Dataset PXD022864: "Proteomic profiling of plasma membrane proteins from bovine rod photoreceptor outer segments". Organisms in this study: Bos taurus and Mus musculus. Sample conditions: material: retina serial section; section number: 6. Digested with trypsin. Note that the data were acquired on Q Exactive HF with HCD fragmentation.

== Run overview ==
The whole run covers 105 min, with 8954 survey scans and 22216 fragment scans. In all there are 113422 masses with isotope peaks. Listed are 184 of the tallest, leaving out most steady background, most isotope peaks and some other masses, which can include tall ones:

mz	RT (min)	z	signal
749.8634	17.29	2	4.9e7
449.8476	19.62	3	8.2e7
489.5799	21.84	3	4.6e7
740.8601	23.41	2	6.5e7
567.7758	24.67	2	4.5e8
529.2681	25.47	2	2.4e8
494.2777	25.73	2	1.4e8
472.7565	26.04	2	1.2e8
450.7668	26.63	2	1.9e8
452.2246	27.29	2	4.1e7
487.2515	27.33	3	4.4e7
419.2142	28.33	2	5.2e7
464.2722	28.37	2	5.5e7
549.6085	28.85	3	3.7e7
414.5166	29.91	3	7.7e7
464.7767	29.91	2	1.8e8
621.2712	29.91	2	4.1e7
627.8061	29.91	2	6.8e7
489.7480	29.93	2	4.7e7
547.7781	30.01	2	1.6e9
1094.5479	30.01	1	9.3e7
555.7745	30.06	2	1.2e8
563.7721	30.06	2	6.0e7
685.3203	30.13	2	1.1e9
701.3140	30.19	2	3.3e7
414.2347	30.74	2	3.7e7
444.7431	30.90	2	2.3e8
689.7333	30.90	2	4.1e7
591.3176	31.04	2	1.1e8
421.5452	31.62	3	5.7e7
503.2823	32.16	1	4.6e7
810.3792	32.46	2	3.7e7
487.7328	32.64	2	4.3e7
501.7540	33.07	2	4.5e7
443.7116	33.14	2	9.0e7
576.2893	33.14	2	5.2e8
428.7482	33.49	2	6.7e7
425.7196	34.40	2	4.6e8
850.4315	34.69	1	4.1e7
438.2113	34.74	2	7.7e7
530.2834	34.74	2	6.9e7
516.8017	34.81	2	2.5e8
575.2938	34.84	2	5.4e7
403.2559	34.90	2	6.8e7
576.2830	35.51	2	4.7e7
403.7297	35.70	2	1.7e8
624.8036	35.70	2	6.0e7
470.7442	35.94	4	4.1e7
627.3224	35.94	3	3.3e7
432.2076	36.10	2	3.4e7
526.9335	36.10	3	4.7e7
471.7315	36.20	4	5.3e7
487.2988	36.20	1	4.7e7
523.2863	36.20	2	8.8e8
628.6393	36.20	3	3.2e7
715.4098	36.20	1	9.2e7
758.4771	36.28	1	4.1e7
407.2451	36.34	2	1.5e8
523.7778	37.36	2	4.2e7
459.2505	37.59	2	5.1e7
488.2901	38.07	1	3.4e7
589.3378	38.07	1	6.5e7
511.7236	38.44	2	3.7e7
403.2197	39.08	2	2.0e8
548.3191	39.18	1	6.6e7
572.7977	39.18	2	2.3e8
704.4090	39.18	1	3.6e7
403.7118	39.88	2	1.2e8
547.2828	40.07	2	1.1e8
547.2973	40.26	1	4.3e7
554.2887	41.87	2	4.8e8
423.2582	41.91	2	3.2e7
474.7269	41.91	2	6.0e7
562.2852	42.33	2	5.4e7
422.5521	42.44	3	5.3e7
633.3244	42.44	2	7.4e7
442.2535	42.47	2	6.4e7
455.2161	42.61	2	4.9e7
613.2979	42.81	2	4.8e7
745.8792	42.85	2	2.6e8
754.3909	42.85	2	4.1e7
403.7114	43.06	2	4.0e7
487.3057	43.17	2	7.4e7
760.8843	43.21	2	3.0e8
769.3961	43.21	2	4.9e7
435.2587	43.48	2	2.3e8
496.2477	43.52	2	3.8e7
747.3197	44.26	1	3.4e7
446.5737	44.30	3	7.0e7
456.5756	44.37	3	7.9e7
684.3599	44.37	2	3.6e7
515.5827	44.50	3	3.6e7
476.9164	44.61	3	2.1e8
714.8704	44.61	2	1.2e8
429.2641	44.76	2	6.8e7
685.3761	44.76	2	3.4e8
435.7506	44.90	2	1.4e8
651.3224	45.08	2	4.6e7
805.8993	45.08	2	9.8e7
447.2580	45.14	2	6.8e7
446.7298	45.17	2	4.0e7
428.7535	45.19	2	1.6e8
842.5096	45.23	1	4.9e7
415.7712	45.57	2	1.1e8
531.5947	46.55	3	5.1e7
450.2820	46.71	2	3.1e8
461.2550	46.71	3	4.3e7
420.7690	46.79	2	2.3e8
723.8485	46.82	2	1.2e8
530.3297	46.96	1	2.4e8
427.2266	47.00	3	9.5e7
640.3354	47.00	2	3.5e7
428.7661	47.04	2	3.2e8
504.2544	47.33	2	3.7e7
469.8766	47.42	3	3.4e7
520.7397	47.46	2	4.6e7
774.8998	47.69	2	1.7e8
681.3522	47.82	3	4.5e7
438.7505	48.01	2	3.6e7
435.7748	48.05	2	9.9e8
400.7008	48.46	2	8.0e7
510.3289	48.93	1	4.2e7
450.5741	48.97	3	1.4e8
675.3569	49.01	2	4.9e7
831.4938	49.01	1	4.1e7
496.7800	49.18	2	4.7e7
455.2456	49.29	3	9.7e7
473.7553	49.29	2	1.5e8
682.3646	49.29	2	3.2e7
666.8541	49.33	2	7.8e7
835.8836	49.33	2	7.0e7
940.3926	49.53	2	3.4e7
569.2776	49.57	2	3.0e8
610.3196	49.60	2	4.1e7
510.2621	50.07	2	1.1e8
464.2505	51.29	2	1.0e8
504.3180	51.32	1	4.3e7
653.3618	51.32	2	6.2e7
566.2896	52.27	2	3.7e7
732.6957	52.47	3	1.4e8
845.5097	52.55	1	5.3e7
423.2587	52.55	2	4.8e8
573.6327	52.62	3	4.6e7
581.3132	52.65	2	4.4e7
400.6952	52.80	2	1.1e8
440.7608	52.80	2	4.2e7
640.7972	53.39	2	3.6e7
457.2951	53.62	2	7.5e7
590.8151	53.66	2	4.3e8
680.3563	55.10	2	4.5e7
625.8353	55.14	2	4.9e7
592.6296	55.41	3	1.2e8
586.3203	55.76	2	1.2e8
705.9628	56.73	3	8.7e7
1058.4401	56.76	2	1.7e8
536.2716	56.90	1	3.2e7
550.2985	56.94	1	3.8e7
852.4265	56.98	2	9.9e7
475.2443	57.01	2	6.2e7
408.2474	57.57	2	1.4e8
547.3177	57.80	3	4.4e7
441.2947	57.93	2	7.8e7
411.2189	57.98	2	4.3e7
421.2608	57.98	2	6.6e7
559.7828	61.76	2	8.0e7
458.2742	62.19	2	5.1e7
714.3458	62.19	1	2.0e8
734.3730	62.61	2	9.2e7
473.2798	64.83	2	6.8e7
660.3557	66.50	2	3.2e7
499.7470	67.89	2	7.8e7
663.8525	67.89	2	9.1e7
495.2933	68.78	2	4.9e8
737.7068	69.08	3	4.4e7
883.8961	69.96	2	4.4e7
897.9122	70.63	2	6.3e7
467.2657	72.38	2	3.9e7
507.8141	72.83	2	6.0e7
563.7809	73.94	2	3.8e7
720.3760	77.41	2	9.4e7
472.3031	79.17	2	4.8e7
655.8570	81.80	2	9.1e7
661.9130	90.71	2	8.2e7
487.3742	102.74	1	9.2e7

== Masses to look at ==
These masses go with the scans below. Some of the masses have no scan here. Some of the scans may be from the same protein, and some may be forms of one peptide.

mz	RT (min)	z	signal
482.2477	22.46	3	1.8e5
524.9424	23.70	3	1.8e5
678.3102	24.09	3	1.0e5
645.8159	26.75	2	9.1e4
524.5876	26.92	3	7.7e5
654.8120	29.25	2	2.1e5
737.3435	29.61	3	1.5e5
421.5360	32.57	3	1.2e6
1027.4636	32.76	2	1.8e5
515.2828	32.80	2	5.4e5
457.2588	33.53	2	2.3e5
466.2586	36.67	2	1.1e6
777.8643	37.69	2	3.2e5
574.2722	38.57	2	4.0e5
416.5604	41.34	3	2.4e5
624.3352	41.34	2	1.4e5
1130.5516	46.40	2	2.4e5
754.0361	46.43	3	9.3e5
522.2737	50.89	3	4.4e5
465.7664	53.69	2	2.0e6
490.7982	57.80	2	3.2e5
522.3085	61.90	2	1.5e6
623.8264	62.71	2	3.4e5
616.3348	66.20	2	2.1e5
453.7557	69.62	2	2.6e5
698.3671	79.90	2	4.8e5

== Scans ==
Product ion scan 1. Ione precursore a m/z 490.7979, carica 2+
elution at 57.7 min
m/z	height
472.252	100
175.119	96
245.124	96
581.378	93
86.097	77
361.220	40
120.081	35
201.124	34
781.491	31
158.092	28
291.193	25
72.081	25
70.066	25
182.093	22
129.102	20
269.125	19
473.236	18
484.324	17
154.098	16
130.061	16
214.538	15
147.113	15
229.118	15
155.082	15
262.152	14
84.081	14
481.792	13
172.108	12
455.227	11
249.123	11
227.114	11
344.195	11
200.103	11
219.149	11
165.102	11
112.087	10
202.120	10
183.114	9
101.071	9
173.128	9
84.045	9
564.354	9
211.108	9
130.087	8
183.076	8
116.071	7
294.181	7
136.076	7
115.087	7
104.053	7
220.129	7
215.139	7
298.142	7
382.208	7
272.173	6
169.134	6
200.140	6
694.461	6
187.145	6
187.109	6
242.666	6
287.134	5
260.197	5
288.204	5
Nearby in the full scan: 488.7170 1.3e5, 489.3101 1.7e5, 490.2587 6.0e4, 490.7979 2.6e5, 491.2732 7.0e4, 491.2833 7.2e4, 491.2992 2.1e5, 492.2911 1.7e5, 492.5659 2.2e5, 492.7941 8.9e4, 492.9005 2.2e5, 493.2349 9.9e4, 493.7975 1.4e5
Candidate peptides:
- QASLPPVLR - confident
Protein: Histone-lysine N-methyltransferase KMT5C (Kmt5c, Q6Q783)
Fragment assignments:
175.119: y1
581.378: y5
86.097: imm L/I
201.124: SL internal
781.491: y7
158.092: y1-NH3
291.193: y5^2+
72.081: imm V
70.066: imm P
182.093: b2-H2O
269.125: b3-H2O
484.324: y4
481.792: precursor-H2O^2+
172.108: a2
200.103: b2
112.087: imm R-NH3
183.114: SL-H2O internal
101.071: a1
173.128: SL-CO internal
84.045: imm Q-NH3
564.354: y5-NH3
183.076: b2-NH3
294.181: PPV internal
382.208: b4-H2O
694.461: y6
242.666: y4^2+
287.134: b3
288.204: y2

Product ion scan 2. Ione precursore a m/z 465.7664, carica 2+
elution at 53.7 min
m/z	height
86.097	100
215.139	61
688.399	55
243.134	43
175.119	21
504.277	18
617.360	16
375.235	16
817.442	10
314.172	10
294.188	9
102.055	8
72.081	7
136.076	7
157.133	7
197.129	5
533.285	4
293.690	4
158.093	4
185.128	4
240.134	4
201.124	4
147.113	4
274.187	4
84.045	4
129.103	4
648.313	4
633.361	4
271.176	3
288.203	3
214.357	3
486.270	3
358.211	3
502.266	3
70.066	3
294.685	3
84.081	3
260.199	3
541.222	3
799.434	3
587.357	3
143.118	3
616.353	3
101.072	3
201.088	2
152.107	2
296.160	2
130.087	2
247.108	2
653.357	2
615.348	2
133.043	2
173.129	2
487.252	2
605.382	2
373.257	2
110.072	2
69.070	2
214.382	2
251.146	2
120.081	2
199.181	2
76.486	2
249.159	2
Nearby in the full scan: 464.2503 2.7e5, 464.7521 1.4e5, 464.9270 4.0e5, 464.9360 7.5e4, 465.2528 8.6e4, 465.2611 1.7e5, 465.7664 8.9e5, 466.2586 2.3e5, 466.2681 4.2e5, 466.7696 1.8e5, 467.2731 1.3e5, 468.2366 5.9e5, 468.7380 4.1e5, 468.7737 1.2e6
Candidate peptides:
- LEALESLR - confident
Protein: Rootletin (Crocc, Q8CJ40)
Fragment assignments:
86.097: imm L/I
215.139: a2
688.399: y6
243.134: b2
175.119: y1
504.277: y4
617.360: y5
375.235: y3
817.442: y7
314.172: b3
102.055: imm E
157.133: AL-CO internal
158.093: y1-NH3
185.128: AL internal
201.124: SL internal
84.045: imm E-H2O
271.176: y2-NH3
288.203: y2
486.270: y4-H2O
358.211: y3-NH3
799.434: y7-H2O
201.088: EA internal
296.160: b3-H2O
173.129: SL-CO internal
487.252: y4-NH3

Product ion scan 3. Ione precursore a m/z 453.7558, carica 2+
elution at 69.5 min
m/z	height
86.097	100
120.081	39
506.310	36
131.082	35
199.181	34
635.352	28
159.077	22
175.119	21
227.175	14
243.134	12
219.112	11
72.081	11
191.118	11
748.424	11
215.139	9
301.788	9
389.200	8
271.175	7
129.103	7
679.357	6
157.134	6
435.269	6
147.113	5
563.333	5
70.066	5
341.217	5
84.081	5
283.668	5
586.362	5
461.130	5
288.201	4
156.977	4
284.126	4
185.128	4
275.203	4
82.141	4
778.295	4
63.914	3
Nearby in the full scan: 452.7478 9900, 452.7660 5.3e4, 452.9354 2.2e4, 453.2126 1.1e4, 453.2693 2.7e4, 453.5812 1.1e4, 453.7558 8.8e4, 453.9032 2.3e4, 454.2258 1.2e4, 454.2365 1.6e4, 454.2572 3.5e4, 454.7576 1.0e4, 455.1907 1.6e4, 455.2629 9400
Candidate peptides:
- SALEAFLR - confident
Protein: Histone-lysine N-methyltransferase KMT5C (Kmt5c, Q6Q783)
Fragment assignments:
86.097: imm L/I
120.081: imm F
506.310: y4
131.082: a2
635.352: y5
159.077: b2
175.119: y1
243.134: LE internal
219.112: AF internal
191.118: AF-CO internal
748.424: y6
215.139: LE-CO internal
271.175: y2-NH3
157.134: AL-CO internal
435.269: y3
288.201: y2
185.128: AL internal

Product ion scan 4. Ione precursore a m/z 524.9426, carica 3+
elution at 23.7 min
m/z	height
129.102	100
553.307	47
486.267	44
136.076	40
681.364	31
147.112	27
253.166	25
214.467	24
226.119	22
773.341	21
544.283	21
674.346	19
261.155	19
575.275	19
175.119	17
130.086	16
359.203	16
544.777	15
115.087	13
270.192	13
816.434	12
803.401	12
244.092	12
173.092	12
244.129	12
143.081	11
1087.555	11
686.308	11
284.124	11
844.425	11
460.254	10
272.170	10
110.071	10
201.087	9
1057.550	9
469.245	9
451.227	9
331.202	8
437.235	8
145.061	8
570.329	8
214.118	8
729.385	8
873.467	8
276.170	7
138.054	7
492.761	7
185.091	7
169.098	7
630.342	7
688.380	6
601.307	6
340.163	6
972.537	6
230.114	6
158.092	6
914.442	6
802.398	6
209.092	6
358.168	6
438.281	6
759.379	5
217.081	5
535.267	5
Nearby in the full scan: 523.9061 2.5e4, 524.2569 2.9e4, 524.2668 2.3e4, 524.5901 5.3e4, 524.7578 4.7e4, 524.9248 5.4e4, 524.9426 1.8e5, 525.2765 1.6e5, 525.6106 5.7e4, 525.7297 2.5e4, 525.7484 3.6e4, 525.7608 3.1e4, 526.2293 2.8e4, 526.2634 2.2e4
Candidate peptides:
- IRPADQYKDPQNK - confident
Protein: Unconventional myosin-VI (Myo6, Q64331)
Fragment assignments:
129.102: y1-H2O
553.307: b5
486.267: y4
136.076: imm Y
681.364: b6
147.112: y1
253.166: b2-NH3
226.119: PQ internal
544.283: b9^2+
261.155: y2
175.119: b3-H2O^2+
130.086: y1-NH3
270.192: b2
816.434: a7
244.092: DQ internal
244.129: y2-NH3
1087.555: b9
284.124: PAD internal
844.425: b7
469.245: y4-NH3
729.385: y6
169.098: PA internal
340.163: PQN internal
972.537: b8
438.281: b4
535.267: b9-H2O^2+

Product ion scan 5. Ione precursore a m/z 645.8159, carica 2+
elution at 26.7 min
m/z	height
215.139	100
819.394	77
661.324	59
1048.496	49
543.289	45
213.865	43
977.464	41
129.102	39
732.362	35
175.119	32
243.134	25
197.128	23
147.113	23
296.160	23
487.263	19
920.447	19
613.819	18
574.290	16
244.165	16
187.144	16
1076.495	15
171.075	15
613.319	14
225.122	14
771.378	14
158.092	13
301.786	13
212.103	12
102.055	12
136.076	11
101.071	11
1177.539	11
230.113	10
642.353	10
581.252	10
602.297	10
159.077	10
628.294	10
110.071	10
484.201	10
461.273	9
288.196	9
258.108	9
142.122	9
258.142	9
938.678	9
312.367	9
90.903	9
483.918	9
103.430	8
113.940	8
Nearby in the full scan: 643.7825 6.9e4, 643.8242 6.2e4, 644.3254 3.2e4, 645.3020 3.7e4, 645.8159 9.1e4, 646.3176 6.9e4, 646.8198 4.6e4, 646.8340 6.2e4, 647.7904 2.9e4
Candidate peptides:
- EIAGTSASSPAGSR - confident
Protein: Ventral anterior homeobox 2 (Vax2, Q9WTP9)
Fragment assignments:
215.139: a2
819.394: y9
661.324: y7
1048.496: y12
977.464: y11
732.362: y8
175.119: y1
243.134: b2
296.160: b3-H2O
487.263: y5
920.447: y10
574.290: y6
225.122: b2-H2O
158.092: y1-NH3
212.103: AGT-H2O internal
102.055: a1
230.113: AGT internal
159.077: GT internal

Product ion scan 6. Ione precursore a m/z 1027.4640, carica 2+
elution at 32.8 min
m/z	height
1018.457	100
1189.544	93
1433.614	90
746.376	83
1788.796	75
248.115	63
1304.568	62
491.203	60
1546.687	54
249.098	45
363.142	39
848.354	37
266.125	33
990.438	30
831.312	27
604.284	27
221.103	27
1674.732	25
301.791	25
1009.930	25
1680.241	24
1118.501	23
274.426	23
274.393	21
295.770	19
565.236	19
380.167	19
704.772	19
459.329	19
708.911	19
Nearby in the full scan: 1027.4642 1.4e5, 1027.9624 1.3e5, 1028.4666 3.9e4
Candidate peptides:
- QHNQLEDAQEDSVQEGAR - confident
Protein: Rootletin (Crocc, Q8CJ40)
Fragment assignments:
1018.457: precursor-H2O^2+
1189.544: y11
1433.614: y13
746.376: y7
1788.796: y16
248.115: b2-H2O
1304.568: y12
491.203: b4-NH3
1546.687: y14
249.098: b2-NH3
363.142: b3-NH3
848.354: b7-NH3
266.125: b2
990.438: y9
604.284: b5-NH3
1674.732: y15
1118.501: y10
380.167: b3

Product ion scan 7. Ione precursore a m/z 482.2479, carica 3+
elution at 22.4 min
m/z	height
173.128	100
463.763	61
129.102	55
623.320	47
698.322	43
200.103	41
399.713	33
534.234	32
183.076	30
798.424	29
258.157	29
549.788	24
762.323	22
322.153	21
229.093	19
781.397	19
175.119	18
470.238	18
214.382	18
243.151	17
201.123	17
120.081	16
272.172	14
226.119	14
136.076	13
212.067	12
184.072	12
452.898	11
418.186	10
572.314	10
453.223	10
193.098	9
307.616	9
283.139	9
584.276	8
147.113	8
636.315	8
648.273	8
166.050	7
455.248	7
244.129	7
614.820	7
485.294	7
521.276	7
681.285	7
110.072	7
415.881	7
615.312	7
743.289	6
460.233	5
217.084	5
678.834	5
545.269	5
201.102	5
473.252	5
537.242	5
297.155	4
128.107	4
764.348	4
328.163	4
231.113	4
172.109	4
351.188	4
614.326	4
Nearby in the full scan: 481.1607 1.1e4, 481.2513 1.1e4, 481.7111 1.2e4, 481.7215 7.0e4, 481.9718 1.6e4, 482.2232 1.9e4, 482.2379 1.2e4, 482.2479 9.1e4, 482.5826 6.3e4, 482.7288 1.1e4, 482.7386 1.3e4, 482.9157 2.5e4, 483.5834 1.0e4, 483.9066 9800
Candidate peptides:
- AQFGDKPSEGRPR - confident
Protein: DNA-directed RNA polymerases I, II, and III subunit RPABC1 (Polr2e, Q80UW8)
Fragment assignments:
463.763: y8^2+
623.320: y11^2+
200.103: b2
399.713: y7^2+
183.076: b2-NH3
798.424: y7
549.788: y10^2+
781.397: y7-NH3
175.119: y1
243.151: y4^2+
120.081: imm F
272.172: y2
455.248: y8-NH3^2+
485.294: y4
521.276: y9^2+
415.881: y11^3+
678.834: y12-NH3^2+
172.109: a2
351.188: y6^2+

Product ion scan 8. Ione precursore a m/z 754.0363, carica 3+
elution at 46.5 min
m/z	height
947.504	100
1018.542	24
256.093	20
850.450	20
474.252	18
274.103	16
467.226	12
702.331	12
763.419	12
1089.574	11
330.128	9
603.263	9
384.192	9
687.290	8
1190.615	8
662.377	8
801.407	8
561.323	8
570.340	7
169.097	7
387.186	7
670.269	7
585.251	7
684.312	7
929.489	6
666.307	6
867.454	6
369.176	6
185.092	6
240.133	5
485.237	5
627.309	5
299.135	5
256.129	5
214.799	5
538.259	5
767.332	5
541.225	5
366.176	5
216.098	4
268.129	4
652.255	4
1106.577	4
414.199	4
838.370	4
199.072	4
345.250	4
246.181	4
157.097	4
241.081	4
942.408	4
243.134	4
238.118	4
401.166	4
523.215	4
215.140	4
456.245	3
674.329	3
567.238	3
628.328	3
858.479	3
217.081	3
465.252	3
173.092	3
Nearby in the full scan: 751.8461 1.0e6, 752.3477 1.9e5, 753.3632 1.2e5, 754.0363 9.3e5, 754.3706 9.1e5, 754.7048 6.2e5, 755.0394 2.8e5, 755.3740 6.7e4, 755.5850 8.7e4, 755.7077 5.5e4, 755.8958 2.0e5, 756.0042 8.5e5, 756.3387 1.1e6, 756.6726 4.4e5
Candidate peptides:
- GSELGNEPASQTAAPSTTSEVVK - confident
Protein: Membrane-associated phosphatidylinositol transfer protein 1 (Pitpnm1, O35954)
Fragment assignments:
947.504: y9
1018.542: y10
256.093: b3-H2O
850.450: y8
474.252: y9^2+
274.103: b3
763.419: y7
1089.574: y11
603.263: PSTTSE internal
687.290: b7
1190.615: y12
662.377: y6
561.323: y5
169.097: PA internal
387.186: b4
670.269: b7-NH3
929.489: y9-H2O
369.176: b4-H2O
185.092: PS internal
240.133: AAP internal
485.237: PASQT internal
256.129: PAS internal
541.225: b6-NH3
216.098: SQ internal
414.199: ELGN internal
199.072: SE-H2O internal
345.250: y3
246.181: y2
157.097: PS-CO internal
942.408: b10
243.134: EL internal
238.118: PAS-H2O internal
215.140: EL-CO internal
217.081: SE internal
465.252: y9-H2O^2+
173.092: TA internal

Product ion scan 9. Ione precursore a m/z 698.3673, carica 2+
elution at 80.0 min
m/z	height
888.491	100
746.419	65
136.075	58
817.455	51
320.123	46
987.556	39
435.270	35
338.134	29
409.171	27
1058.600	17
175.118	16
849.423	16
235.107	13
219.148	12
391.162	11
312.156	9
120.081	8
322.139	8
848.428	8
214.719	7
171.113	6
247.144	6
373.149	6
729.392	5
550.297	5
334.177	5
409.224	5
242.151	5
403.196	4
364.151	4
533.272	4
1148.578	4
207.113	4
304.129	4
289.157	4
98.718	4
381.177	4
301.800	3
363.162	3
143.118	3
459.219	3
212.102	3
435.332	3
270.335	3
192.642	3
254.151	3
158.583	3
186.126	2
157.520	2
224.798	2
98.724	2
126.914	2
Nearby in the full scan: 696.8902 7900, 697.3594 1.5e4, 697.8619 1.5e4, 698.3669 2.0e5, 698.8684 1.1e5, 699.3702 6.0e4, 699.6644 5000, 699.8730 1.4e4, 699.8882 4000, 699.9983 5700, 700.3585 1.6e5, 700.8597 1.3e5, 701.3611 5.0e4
Candidate peptides:
- SSYAVAAPVDFLR - confident
Protein: Membrane-associated phosphatidylinositol transfer protein 1 (Pitpnm1, O35954)
Fragment assignments:
888.491: y8
746.419: y6
136.075: imm Y
817.455: y7
320.123: b3-H2O
987.556: y9
435.270: y3
338.134: b3
409.171: b4
1058.600: y10
175.118: y1
235.107: YA internal
391.162: b4-H2O
312.156: PVD internal
120.081: imm F
322.139: SYA internal
171.113: AV internal
729.392: y6-NH3
550.297: y4
334.177: YAV internal
242.151: AVA internal
533.272: y4-NH3
207.113: YA-CO internal
304.129: SYA-H2O internal
381.177: a4
143.118: AV-CO internal
459.219: PVDF internal

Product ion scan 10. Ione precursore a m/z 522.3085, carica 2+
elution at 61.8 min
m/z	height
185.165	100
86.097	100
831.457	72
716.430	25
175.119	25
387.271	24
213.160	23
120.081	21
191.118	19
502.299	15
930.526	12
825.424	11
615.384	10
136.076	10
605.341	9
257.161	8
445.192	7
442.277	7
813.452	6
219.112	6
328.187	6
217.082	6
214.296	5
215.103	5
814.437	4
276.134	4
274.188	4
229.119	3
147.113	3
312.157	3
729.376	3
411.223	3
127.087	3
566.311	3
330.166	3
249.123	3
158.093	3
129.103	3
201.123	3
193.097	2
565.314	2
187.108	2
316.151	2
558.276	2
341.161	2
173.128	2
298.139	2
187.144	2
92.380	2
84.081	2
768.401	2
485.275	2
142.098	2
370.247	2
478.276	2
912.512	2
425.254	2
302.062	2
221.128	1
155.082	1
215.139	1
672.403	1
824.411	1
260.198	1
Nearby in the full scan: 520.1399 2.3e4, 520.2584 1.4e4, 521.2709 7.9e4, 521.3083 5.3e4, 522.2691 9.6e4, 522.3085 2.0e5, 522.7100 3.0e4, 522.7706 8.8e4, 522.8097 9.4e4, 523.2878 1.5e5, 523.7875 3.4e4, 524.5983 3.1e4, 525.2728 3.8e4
Candidate peptides:
- IVDTIDIVR - confident
Protein: Membrane-associated phosphatidylinositol transfer protein 1 (Pitpnm1, O35954)
Fragment assignments:
185.165: a2
86.097: imm L/I
831.457: y7
716.430: y6
175.119: y1
387.271: y3
213.160: b2
502.299: y4
930.526: y8
615.384: y5
257.161: y2-NH3
445.192: DTID internal
813.452: y7-H2O
328.187: b3
217.082: DT internal
215.103: VD internal
814.437: y7-NH3
274.188: y2
229.119: ID internal
312.157: DTI-H2O internal
411.223: b4-H2O
330.166: DTI internal
158.093: y1-NH3
201.123: ID-CO internal
187.108: VD-CO internal
316.151: VDT internal
298.139: VDT-H2O internal
187.144: TI-CO internal
485.275: y4-NH3
370.247: y3-NH3
912.512: y8-H2O
215.139: TI internal
Likely interfering peptide: AFGYYGPLR (2+), giving b2 219.112, b3 276.134, y4 442.277, y5 605.341, y6 768.401, y7 825.424

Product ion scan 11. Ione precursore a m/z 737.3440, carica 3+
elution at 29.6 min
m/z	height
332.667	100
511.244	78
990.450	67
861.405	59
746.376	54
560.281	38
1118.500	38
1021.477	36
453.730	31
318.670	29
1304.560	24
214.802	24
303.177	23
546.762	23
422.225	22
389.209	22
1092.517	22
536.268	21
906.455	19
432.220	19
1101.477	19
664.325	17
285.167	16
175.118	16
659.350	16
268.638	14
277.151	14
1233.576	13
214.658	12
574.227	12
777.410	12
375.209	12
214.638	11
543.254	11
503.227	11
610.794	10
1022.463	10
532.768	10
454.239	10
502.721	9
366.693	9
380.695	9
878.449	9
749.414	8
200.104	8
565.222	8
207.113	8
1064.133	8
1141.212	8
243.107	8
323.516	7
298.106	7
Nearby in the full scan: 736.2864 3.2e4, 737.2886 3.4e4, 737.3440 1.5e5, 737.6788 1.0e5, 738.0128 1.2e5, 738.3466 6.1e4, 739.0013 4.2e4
Against scan 6, this peptide measures about 156.10 Da heavier. Recurring here: scan 6's y7, y9, y10 and y12. Moved by the same mass: that scan's b2 to 422.225 (b3 here), b3 to 536.268 (b4 here).
Candidate peptides:
- RQHNQLEDAQEDSVQEGAR - confident
Protein: Rootletin (Crocc, Q8CJ40)
Fragment assignments:
332.667: b5^2+
511.244: b8^2+
990.450: y9
861.405: y8
746.376: y7
560.281: y5
1118.500: y10
1021.477: b8
453.730: b7^2+
1304.560: y12
303.177: y3
546.762: b9^2+
422.225: b3
389.209: b6^2+
1092.517: b9
536.268: b4
906.455: b7
432.220: y4
1101.477: y10-NH3
664.325: b5
285.167: b2
175.118: y1
659.350: y6
268.638: b4^2+
777.410: b6
543.254: y5-NH3
610.794: b10^2+
380.695: b6-NH3^2+
749.414: a6
200.104: AQ internal
243.107: NQ internal

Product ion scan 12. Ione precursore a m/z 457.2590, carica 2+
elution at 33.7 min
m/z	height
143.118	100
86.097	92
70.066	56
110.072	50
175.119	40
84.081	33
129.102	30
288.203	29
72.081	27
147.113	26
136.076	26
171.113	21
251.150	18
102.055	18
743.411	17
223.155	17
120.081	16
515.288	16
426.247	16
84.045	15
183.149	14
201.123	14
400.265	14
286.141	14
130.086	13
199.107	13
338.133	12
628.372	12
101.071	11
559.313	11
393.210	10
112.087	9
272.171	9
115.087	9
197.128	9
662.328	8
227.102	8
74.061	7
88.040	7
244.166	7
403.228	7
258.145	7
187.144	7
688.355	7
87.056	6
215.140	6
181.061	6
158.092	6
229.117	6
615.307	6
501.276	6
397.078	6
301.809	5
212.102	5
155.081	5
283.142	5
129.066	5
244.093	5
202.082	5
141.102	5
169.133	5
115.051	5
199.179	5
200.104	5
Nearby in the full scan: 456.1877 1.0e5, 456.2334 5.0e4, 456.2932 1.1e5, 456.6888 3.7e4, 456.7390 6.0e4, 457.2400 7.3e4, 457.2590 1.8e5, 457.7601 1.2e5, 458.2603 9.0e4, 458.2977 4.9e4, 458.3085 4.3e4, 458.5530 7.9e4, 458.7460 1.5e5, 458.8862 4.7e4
Candidate peptides:
- GLDLDRPK - confident
Protein: Ventral anterior homeobox 2 (Vax2, Q9WTP9) (or a close relative)
Fragment assignments:
143.118: a2
86.097: imm L/I
70.066: imm P
84.081: imm K-NH3
129.102: y1-H2O
147.113: y1
171.113: b2
743.411: y6
515.288: y4
400.265: y3
286.141: b3
130.086: y1-NH3
628.372: y5
112.087: imm R-NH3
88.040: imm D
244.166: y2
258.145: a3

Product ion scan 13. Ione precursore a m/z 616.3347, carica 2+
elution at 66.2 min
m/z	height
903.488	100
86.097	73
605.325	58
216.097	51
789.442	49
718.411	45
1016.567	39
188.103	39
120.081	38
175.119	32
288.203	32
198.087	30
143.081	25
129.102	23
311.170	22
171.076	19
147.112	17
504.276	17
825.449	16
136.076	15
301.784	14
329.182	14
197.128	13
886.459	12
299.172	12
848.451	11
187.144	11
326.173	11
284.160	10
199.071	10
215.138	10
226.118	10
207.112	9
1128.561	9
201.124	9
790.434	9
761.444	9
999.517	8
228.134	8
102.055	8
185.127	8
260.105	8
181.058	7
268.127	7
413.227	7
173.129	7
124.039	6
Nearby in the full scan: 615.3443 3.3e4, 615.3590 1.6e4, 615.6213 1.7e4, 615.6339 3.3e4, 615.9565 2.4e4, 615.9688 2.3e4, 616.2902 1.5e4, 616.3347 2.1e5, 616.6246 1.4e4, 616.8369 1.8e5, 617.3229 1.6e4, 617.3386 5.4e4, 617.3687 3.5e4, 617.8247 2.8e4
Candidate peptides:
- NTLNALTSELR - confident
Protein: Rootletin (Crocc, Q8CJ40)
Fragment assignments:
903.488: y8
86.097: imm L/I
605.325: y5
216.097: b2
789.442: y7
718.411: y6
1016.567: y9
188.103: a2
175.119: y1
288.203: y2
198.087: b2-H2O
311.170: b3-H2O
504.276: y4
329.182: b3
197.128: TL-H2O internal
886.459: y8-NH3
299.172: LNA internal
187.144: TL-CO internal
199.071: b2-NH3
215.138: TL internal
228.134: LN internal
102.055: imm E
185.127: AL internal

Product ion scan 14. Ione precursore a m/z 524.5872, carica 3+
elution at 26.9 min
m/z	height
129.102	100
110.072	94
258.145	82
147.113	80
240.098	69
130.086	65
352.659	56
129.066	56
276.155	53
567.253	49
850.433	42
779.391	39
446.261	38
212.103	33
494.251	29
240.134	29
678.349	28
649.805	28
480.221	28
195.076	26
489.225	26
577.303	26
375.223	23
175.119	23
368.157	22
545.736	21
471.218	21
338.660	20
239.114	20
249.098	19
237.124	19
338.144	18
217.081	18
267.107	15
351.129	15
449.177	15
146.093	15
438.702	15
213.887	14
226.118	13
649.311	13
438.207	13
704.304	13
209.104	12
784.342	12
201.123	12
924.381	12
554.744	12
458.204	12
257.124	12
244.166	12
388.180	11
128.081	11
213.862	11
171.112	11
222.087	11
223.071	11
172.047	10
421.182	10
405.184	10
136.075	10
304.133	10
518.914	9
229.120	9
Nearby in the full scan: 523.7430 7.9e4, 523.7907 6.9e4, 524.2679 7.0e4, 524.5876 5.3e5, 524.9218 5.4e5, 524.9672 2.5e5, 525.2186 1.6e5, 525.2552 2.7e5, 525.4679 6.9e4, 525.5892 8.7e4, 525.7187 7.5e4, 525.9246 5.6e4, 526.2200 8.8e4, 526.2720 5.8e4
Candidate peptides:
- QQQAEHATTMAVEK - confident
Protein: Rootletin (Crocc, Q8CJ40)
Fragment assignments:
129.102: y1-H2O
110.072: imm H
258.145: y2-H2O
147.113: y1
240.098: b2-NH3
130.086: y1-NH3
352.659: b6-H2O^2+
276.155: y2
567.253: b5-H2O
850.433: y8
779.391: y7
446.261: y4
494.251: y9^2+
678.349: y6
649.805: y12-NH3^2+
489.225: b9-H2O^2+
577.303: y5
375.223: y3
368.157: b3-NH3
239.114: b2-H2O
249.098: EH-H2O internal
338.144: AEH internal
267.107: EH internal
438.702: b8-H2O^2+
649.311: y12-H2O^2+
438.207: b4-H2O
209.104: HA internal
201.123: VE-CO internal
554.744: b10-H2O^2+
257.124: b2
388.180: b7-H2O^2+
171.112: AV internal
304.133: TMA internal
518.914: precursor-NH3^3+
229.120: VE internal

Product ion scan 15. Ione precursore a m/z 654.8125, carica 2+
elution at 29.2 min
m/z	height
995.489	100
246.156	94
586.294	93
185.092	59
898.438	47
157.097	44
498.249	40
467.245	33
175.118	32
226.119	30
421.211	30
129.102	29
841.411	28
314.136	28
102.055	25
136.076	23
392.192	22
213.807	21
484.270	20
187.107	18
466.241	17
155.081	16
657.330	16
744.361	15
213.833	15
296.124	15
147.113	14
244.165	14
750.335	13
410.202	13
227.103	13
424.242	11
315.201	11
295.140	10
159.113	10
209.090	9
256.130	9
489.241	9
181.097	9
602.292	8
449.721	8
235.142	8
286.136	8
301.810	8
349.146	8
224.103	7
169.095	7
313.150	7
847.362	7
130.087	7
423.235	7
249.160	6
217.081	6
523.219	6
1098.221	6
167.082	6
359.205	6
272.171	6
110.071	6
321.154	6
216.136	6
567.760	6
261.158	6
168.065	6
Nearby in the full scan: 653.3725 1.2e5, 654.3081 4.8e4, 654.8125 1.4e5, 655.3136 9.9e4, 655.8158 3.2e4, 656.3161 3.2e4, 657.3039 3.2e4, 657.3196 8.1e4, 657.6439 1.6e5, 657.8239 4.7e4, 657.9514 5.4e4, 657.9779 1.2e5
Candidate peptides:
- SPEPGPSAPGADAR - confident
Protein: Ceramide kinase (Cerk, Q8K4Q7)
Fragment assignments:
995.489: y11
246.156: y2
586.294: y6
185.092: b2
898.438: y10
157.097: a2
498.249: y11^2+
175.118: y1
226.119: APG internal
421.211: y9^2+
841.411: y9
314.136: b3
102.055: imm E
155.081: PG internal
657.330: y7
744.361: y8
296.124: b3-H2O
410.202: PGPSA internal
227.103: PE internal
209.090: PE-H2O internal
256.130: PSA internal
489.241: y5
602.292: y13-H2O^2+
449.721: y10^2+
286.136: a3
169.095: AP internal
313.150: GPSA internal
167.082: b2-H2O

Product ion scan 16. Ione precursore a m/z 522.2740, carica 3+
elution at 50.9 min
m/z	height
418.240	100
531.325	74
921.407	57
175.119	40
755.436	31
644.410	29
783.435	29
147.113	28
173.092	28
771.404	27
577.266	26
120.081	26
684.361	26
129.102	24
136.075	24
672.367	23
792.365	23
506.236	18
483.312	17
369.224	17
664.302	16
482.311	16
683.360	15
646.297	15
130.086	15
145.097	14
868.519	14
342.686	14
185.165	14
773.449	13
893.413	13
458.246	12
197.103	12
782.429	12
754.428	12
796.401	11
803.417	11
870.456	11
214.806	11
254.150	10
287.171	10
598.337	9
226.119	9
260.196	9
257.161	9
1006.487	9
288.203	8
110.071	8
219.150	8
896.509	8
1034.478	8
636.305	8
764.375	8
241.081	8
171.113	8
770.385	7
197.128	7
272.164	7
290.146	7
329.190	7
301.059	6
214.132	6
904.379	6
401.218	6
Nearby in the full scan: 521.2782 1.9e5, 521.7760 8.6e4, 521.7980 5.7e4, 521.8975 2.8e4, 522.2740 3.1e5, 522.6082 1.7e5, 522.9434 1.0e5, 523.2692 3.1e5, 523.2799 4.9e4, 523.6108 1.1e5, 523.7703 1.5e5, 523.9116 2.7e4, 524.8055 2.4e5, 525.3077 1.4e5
Candidate peptides:
- GRYEASQELLGSVR - confident
Protein: Rootletin (Crocc, Q8CJ40)
Fragment assignments:
418.240: y4
531.325: y5
921.407: b8
175.119: y1
755.436: y7-H2O
644.410: y6
136.075: imm Y
792.365: b7
506.236: b4
664.302: b6
646.297: b6-H2O
773.449: y7
893.413: a8
197.103: b2-NH3
257.161: y2-NH3
636.305: a6
171.113: LG internal
214.132: b2
904.379: b8-NH3
401.218: y4-NH3

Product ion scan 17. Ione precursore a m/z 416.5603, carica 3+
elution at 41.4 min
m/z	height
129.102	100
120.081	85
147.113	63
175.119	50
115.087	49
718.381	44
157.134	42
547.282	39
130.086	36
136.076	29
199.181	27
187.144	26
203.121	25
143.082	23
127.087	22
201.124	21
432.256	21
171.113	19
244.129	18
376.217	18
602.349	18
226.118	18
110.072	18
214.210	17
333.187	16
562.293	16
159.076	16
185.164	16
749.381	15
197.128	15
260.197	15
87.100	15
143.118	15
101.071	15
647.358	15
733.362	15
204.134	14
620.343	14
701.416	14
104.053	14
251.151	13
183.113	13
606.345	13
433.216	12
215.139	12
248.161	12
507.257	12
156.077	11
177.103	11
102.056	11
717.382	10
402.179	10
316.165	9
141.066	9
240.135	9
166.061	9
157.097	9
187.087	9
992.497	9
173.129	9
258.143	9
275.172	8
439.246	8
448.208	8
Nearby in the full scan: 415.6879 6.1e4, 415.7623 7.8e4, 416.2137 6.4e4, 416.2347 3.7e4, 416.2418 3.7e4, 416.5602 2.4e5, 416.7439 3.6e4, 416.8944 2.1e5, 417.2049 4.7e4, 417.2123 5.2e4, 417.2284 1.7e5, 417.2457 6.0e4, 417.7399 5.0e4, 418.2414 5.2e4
Candidate peptides:
- AALDKELMTQK - confident
Protein: Rootletin (Crocc, Q8CJ40)
Fragment assignments:
129.102: y1-H2O
147.113: y1
115.087: a2
130.086: y1-NH3
143.082: b2
376.217: y3
749.381: y6
101.071: imm Q
620.343: y5
104.053: imm M
507.257: y4
102.056: imm E
992.497: y8
258.143: y2-NH3
275.172: y2
439.246: y7^2+

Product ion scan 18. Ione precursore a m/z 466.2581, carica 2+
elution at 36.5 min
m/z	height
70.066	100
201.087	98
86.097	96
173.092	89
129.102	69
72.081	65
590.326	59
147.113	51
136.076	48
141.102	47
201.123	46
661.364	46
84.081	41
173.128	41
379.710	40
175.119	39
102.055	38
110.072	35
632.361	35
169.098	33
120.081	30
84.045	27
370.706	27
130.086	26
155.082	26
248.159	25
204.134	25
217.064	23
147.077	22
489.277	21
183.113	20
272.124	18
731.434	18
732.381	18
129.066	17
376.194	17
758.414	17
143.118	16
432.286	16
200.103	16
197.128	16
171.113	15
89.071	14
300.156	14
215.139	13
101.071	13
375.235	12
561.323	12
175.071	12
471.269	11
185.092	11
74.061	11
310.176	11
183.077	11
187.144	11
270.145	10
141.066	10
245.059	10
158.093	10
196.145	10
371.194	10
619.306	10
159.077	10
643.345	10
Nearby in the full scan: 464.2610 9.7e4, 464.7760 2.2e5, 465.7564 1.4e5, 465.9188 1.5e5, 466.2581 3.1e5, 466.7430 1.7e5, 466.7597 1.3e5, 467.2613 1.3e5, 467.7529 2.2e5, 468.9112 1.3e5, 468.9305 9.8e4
Candidate peptides:
- AEVAEALTK - confident
Protein: Rootletin (Crocc, Q8CJ40)
Fragment assignments:
201.087: b2
86.097: imm L/I
173.092: a2
129.102: y1-H2O
72.081: imm V
147.113: y1
84.081: imm K-NH3
102.055: imm E
632.361: y6
84.045: imm E-H2O
130.086: y1-NH3
248.159: y2
272.124: AEA internal
731.434: y7
432.286: y4
300.156: b3
561.323: y5
74.061: imm T
183.077: b2-H2O
371.194: b4

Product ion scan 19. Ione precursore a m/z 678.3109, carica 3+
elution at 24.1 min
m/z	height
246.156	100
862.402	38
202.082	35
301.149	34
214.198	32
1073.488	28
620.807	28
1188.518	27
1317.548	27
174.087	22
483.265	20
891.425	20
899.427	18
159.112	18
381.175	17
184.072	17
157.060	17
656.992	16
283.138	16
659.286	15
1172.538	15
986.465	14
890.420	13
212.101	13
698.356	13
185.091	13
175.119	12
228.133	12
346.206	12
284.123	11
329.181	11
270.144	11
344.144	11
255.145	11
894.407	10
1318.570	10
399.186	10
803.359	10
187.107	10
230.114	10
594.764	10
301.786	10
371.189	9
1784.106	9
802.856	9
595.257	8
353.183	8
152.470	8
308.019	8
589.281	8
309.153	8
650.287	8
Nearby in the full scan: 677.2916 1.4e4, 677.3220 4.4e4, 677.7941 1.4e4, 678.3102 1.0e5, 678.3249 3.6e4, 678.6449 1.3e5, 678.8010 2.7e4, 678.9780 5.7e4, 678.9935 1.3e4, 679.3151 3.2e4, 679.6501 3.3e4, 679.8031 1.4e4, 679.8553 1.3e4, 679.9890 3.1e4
Candidate peptides:
- NSVQTSVEDSSSNSQHQAK - confident
Protein: Probable ATP-dependent RNA helicase DDX20 (Ddx20, Q9JJY4)
Fragment assignments:
202.082: b2
301.149: b3
1073.488: y10
1188.518: y11
1317.548: y12
174.087: a2
483.265: y4
899.427: y8
184.072: b2-H2O
283.138: b3-H2O
659.286: y12^2+
986.465: y9
698.356: y6
346.206: y3
284.123: b3-NH3
329.181: y3-NH3
344.144: VED internal
803.359: y15^2+ iso1
594.764: y11^2+
802.856: y15^2+

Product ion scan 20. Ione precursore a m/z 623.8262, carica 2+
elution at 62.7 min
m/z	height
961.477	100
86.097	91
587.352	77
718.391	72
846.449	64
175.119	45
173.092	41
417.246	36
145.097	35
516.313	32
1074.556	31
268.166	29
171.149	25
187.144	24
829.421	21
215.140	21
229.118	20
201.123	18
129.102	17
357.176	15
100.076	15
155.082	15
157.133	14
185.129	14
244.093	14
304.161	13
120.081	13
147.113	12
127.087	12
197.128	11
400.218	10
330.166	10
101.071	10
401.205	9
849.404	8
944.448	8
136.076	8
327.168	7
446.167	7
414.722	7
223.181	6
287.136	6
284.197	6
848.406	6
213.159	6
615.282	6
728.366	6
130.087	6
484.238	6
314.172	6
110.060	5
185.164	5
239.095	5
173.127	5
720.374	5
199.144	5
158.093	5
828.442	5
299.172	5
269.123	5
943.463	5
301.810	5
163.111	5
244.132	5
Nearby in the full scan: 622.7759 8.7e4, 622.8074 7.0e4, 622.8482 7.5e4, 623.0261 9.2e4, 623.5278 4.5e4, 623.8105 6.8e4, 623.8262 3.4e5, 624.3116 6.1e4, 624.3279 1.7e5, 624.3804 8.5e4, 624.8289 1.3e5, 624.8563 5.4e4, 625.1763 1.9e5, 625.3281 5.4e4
Candidate peptides:
- ATLDQMAVLER - confident
Protein: Rootletin (Crocc, Q8CJ40)
Fragment assignments:
961.477: y8
86.097: imm L/I
587.352: y5
718.391: y6
846.449: y7
175.119: y1
173.092: b2
417.246: y3
145.097: a2
516.313: y4
1074.556: y9
268.166: b3-H2O
187.144: TL-CO internal
829.421: y7-NH3
215.140: TL internal
229.118: LD internal
201.123: LD-CO internal
357.176: LDQ internal
155.082: b2-H2O
244.093: DQ internal
304.161: y2
197.128: TL-H2O internal
400.218: y3-NH3
330.166: TLD internal
101.071: imm Q
401.205: b4
944.448: y8-NH3
446.167: DQMA internal
414.722: y7-H2O^2+
287.136: y2-NH3
284.197: AVL internal
213.159: VL internal
185.164: VL-CO internal
158.093: y1-NH3
828.442: y7-H2O
943.463: y8-H2O

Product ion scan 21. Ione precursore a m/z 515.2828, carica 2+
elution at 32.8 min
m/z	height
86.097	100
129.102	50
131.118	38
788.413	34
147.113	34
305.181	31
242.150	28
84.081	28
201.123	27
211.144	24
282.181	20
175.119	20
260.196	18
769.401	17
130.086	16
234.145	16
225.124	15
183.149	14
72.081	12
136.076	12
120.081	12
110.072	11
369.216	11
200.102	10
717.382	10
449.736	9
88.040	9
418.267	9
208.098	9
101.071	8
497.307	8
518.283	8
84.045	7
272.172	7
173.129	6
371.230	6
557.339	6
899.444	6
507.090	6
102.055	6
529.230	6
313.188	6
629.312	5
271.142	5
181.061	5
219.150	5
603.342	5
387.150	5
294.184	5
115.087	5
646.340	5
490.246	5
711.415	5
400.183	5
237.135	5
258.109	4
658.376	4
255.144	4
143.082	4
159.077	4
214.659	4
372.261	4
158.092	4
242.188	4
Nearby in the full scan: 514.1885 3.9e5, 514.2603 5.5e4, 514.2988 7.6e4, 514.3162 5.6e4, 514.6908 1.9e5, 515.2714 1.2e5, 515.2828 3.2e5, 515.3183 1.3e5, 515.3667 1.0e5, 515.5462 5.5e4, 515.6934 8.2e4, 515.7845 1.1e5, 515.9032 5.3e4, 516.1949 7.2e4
Candidate peptides:
- LQAAQEELK - confident
Protein: Rootletin (Crocc, Q8CJ40)
Fragment assignments:
86.097: imm L/I
129.102: y1-H2O
788.413: y7
147.113: y1
242.150: b2
84.081: imm K-NH3
260.196: y2
130.086: y1-NH3
225.124: b2-NH3
717.382: y6
449.736: y8-H2O^2+
101.071: imm Q
518.283: y4
84.045: imm E-H2O
371.230: y3-H2O
899.444: y8-NH3
102.055: imm E
313.188: b3
629.312: y5-NH3
271.142: QAA internal
387.150: QEE internal
646.340: y5
400.183: AAQE internal
242.188: y2-H2O

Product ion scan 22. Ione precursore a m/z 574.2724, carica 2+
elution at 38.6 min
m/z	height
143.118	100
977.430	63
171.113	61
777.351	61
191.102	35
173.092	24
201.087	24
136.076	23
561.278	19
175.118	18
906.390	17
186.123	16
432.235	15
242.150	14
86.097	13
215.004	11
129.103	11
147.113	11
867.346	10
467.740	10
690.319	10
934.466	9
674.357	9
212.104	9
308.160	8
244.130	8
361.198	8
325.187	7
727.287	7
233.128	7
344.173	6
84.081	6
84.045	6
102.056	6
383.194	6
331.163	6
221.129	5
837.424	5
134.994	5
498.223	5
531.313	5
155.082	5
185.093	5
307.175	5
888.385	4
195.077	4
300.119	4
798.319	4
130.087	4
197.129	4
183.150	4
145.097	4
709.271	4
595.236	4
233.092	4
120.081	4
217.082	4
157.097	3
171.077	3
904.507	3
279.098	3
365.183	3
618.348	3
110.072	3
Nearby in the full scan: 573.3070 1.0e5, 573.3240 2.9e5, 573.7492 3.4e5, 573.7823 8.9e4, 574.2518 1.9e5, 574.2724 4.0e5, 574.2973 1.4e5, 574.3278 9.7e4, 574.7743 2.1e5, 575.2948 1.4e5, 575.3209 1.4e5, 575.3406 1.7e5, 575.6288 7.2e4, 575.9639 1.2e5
Candidate peptides:
- AVAESEEAWR - confident
Protein: Rootletin (Crocc, Q8CJ40)
Fragment assignments:
143.118: a2
977.430: y8
171.113: b2
777.351: y6
173.092: AE-CO internal
201.087: AE internal
561.278: y4
175.118: y1
906.390: y7
432.235: y3
242.150: b3
690.319: y5
361.198: y2
344.173: y2-NH3
84.045: imm E-H2O
102.056: imm E
888.385: y7-H2O
217.082: ES internal

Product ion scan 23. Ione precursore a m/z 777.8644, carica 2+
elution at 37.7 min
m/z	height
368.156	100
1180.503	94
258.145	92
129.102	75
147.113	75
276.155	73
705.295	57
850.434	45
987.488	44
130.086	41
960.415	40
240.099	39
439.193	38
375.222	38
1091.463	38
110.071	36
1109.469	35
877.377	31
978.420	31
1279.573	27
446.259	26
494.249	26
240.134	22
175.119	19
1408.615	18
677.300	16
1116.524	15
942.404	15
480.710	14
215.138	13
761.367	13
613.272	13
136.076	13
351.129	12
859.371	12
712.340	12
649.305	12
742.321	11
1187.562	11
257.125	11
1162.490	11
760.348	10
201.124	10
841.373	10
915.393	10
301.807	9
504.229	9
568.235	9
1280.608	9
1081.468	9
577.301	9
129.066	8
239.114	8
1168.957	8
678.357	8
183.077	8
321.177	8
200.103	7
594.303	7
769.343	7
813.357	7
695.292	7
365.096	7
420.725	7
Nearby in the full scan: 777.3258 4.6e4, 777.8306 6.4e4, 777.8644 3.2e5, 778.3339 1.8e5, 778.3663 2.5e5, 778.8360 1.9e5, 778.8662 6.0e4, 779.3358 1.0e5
Against scan 14, this peptide measures about 17.03 Da lighter. Recurring here: that scan's y1, y2, y3, y4, y5, y8 and y9^2+. Shifted by that mass: scan 14's b2 to 240.099.
Candidate peptides:
- (pyro)-QQQAEHATTMAVEK - confident
Protein: Rootletin (Crocc, Q8CJ40)
Fragment assignments:
368.156: b3
1180.503: b11
258.145: y2-H2O
129.102: y1-H2O
147.113: y1
276.155: y2
705.295: b6
850.434: y8
987.488: y9
130.086: y1-NH3
960.415: b9-H2O
240.099: b2
439.193: b4
375.222: y3
1091.463: b10-H2O
110.071: imm H
1109.469: b10
877.377: b8
978.420: b9
1279.573: b12
446.259: y4
494.249: y9^2+
1408.615: b13
677.300: a6
1116.524: y10
480.710: b9-H2O^2+
351.129: b3-NH3
859.371: b8-H2O
1187.562: y11
257.125: QQ internal
1162.490: b11-H2O
568.235: b5
1081.468: a10
577.301: y5
200.103: QA internal
769.343: precursor-NH3^2+

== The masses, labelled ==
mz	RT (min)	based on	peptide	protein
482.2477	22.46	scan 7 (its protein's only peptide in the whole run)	AQFGDKPSEGRPR	Polr2e (rests on one peptide)
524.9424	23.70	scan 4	IRPADQYKDPQNK	Myo6
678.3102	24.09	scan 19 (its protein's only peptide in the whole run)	NSVQTSVEDSSSNSQHQAK	Ddx20 (rests on one peptide)
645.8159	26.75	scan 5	EIAGTSASSPAGSR	Vax2
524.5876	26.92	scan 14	QQQAEHATTMAVEK	Crocc
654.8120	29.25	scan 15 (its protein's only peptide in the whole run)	SPEPGPSAPGADAR	Cerk (rests on one peptide)
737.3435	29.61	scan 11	RQHNQLEDAQEDSVQEGAR	Crocc
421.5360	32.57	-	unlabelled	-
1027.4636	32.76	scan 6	QHNQLEDAQEDSVQEGAR	Crocc
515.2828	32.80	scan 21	LQAAQEELK	Crocc
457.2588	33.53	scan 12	GLDLDRPK	Vax2 (or a close relative)
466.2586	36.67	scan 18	AEVAEALTK	Crocc
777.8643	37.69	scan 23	(pyro)-QQQAEHATTMAVEK	Crocc
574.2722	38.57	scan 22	AVAESEEAWR	Crocc
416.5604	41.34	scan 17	AALDKELMTQK	Crocc
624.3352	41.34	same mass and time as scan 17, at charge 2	AALDKELMTQK	Crocc
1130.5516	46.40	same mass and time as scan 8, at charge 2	GSELGNEPASQTAAPSTTSEVVK	Pitpnm1
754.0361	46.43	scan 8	GSELGNEPASQTAAPSTTSEVVK	Pitpnm1
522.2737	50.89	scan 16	GRYEASQELLGSVR	Crocc
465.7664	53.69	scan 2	LEALESLR	Crocc
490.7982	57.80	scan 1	QASLPPVLR	Kmt5c
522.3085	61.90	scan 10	IVDTIDIVR	Pitpnm1
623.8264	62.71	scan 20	ATLDQMAVLER	Crocc
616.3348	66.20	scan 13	NTLNALTSELR	Crocc
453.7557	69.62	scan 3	SALEAFLR	Kmt5c
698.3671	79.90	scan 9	SSYAVAAPVDFLR	Pitpnm1

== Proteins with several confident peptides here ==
- Scans 1 and 3: 2 peptides of Histone-lysine N-methyltransferase KMT5C (Kmt5c, Q6Q783). These scans cover residues 50-57 and 344-352 of its 468 residues.
- Scans 2, 6, 11, 13, 14, 16, 17, 18, 20, 21, 22 and 23: 11 peptides of Rootletin (Crocc, Q8CJ40). These scans cover residues 429-436, 541-554, 630-657, 705-713, 774-787, 963-973, 1109-1119, 1552-1561 and 1590-1600 of its 2009 residues.
- Scans 5 and 12: 2 peptides of Ventral anterior homeobox 2 (Vax2, Q9WTP9). These scans cover residues 45-58 and 96-103 of its 292 residues. 1 of the peptides could also come from a close relative.
- Scans 8, 9 and 10: 3 peptides of Membrane-associated phosphatidylinositol transfer protein 1 (Pitpnm1, O35954). These scans cover residues 137-145, 804-826 and 1189-1201 of its 1243 residues.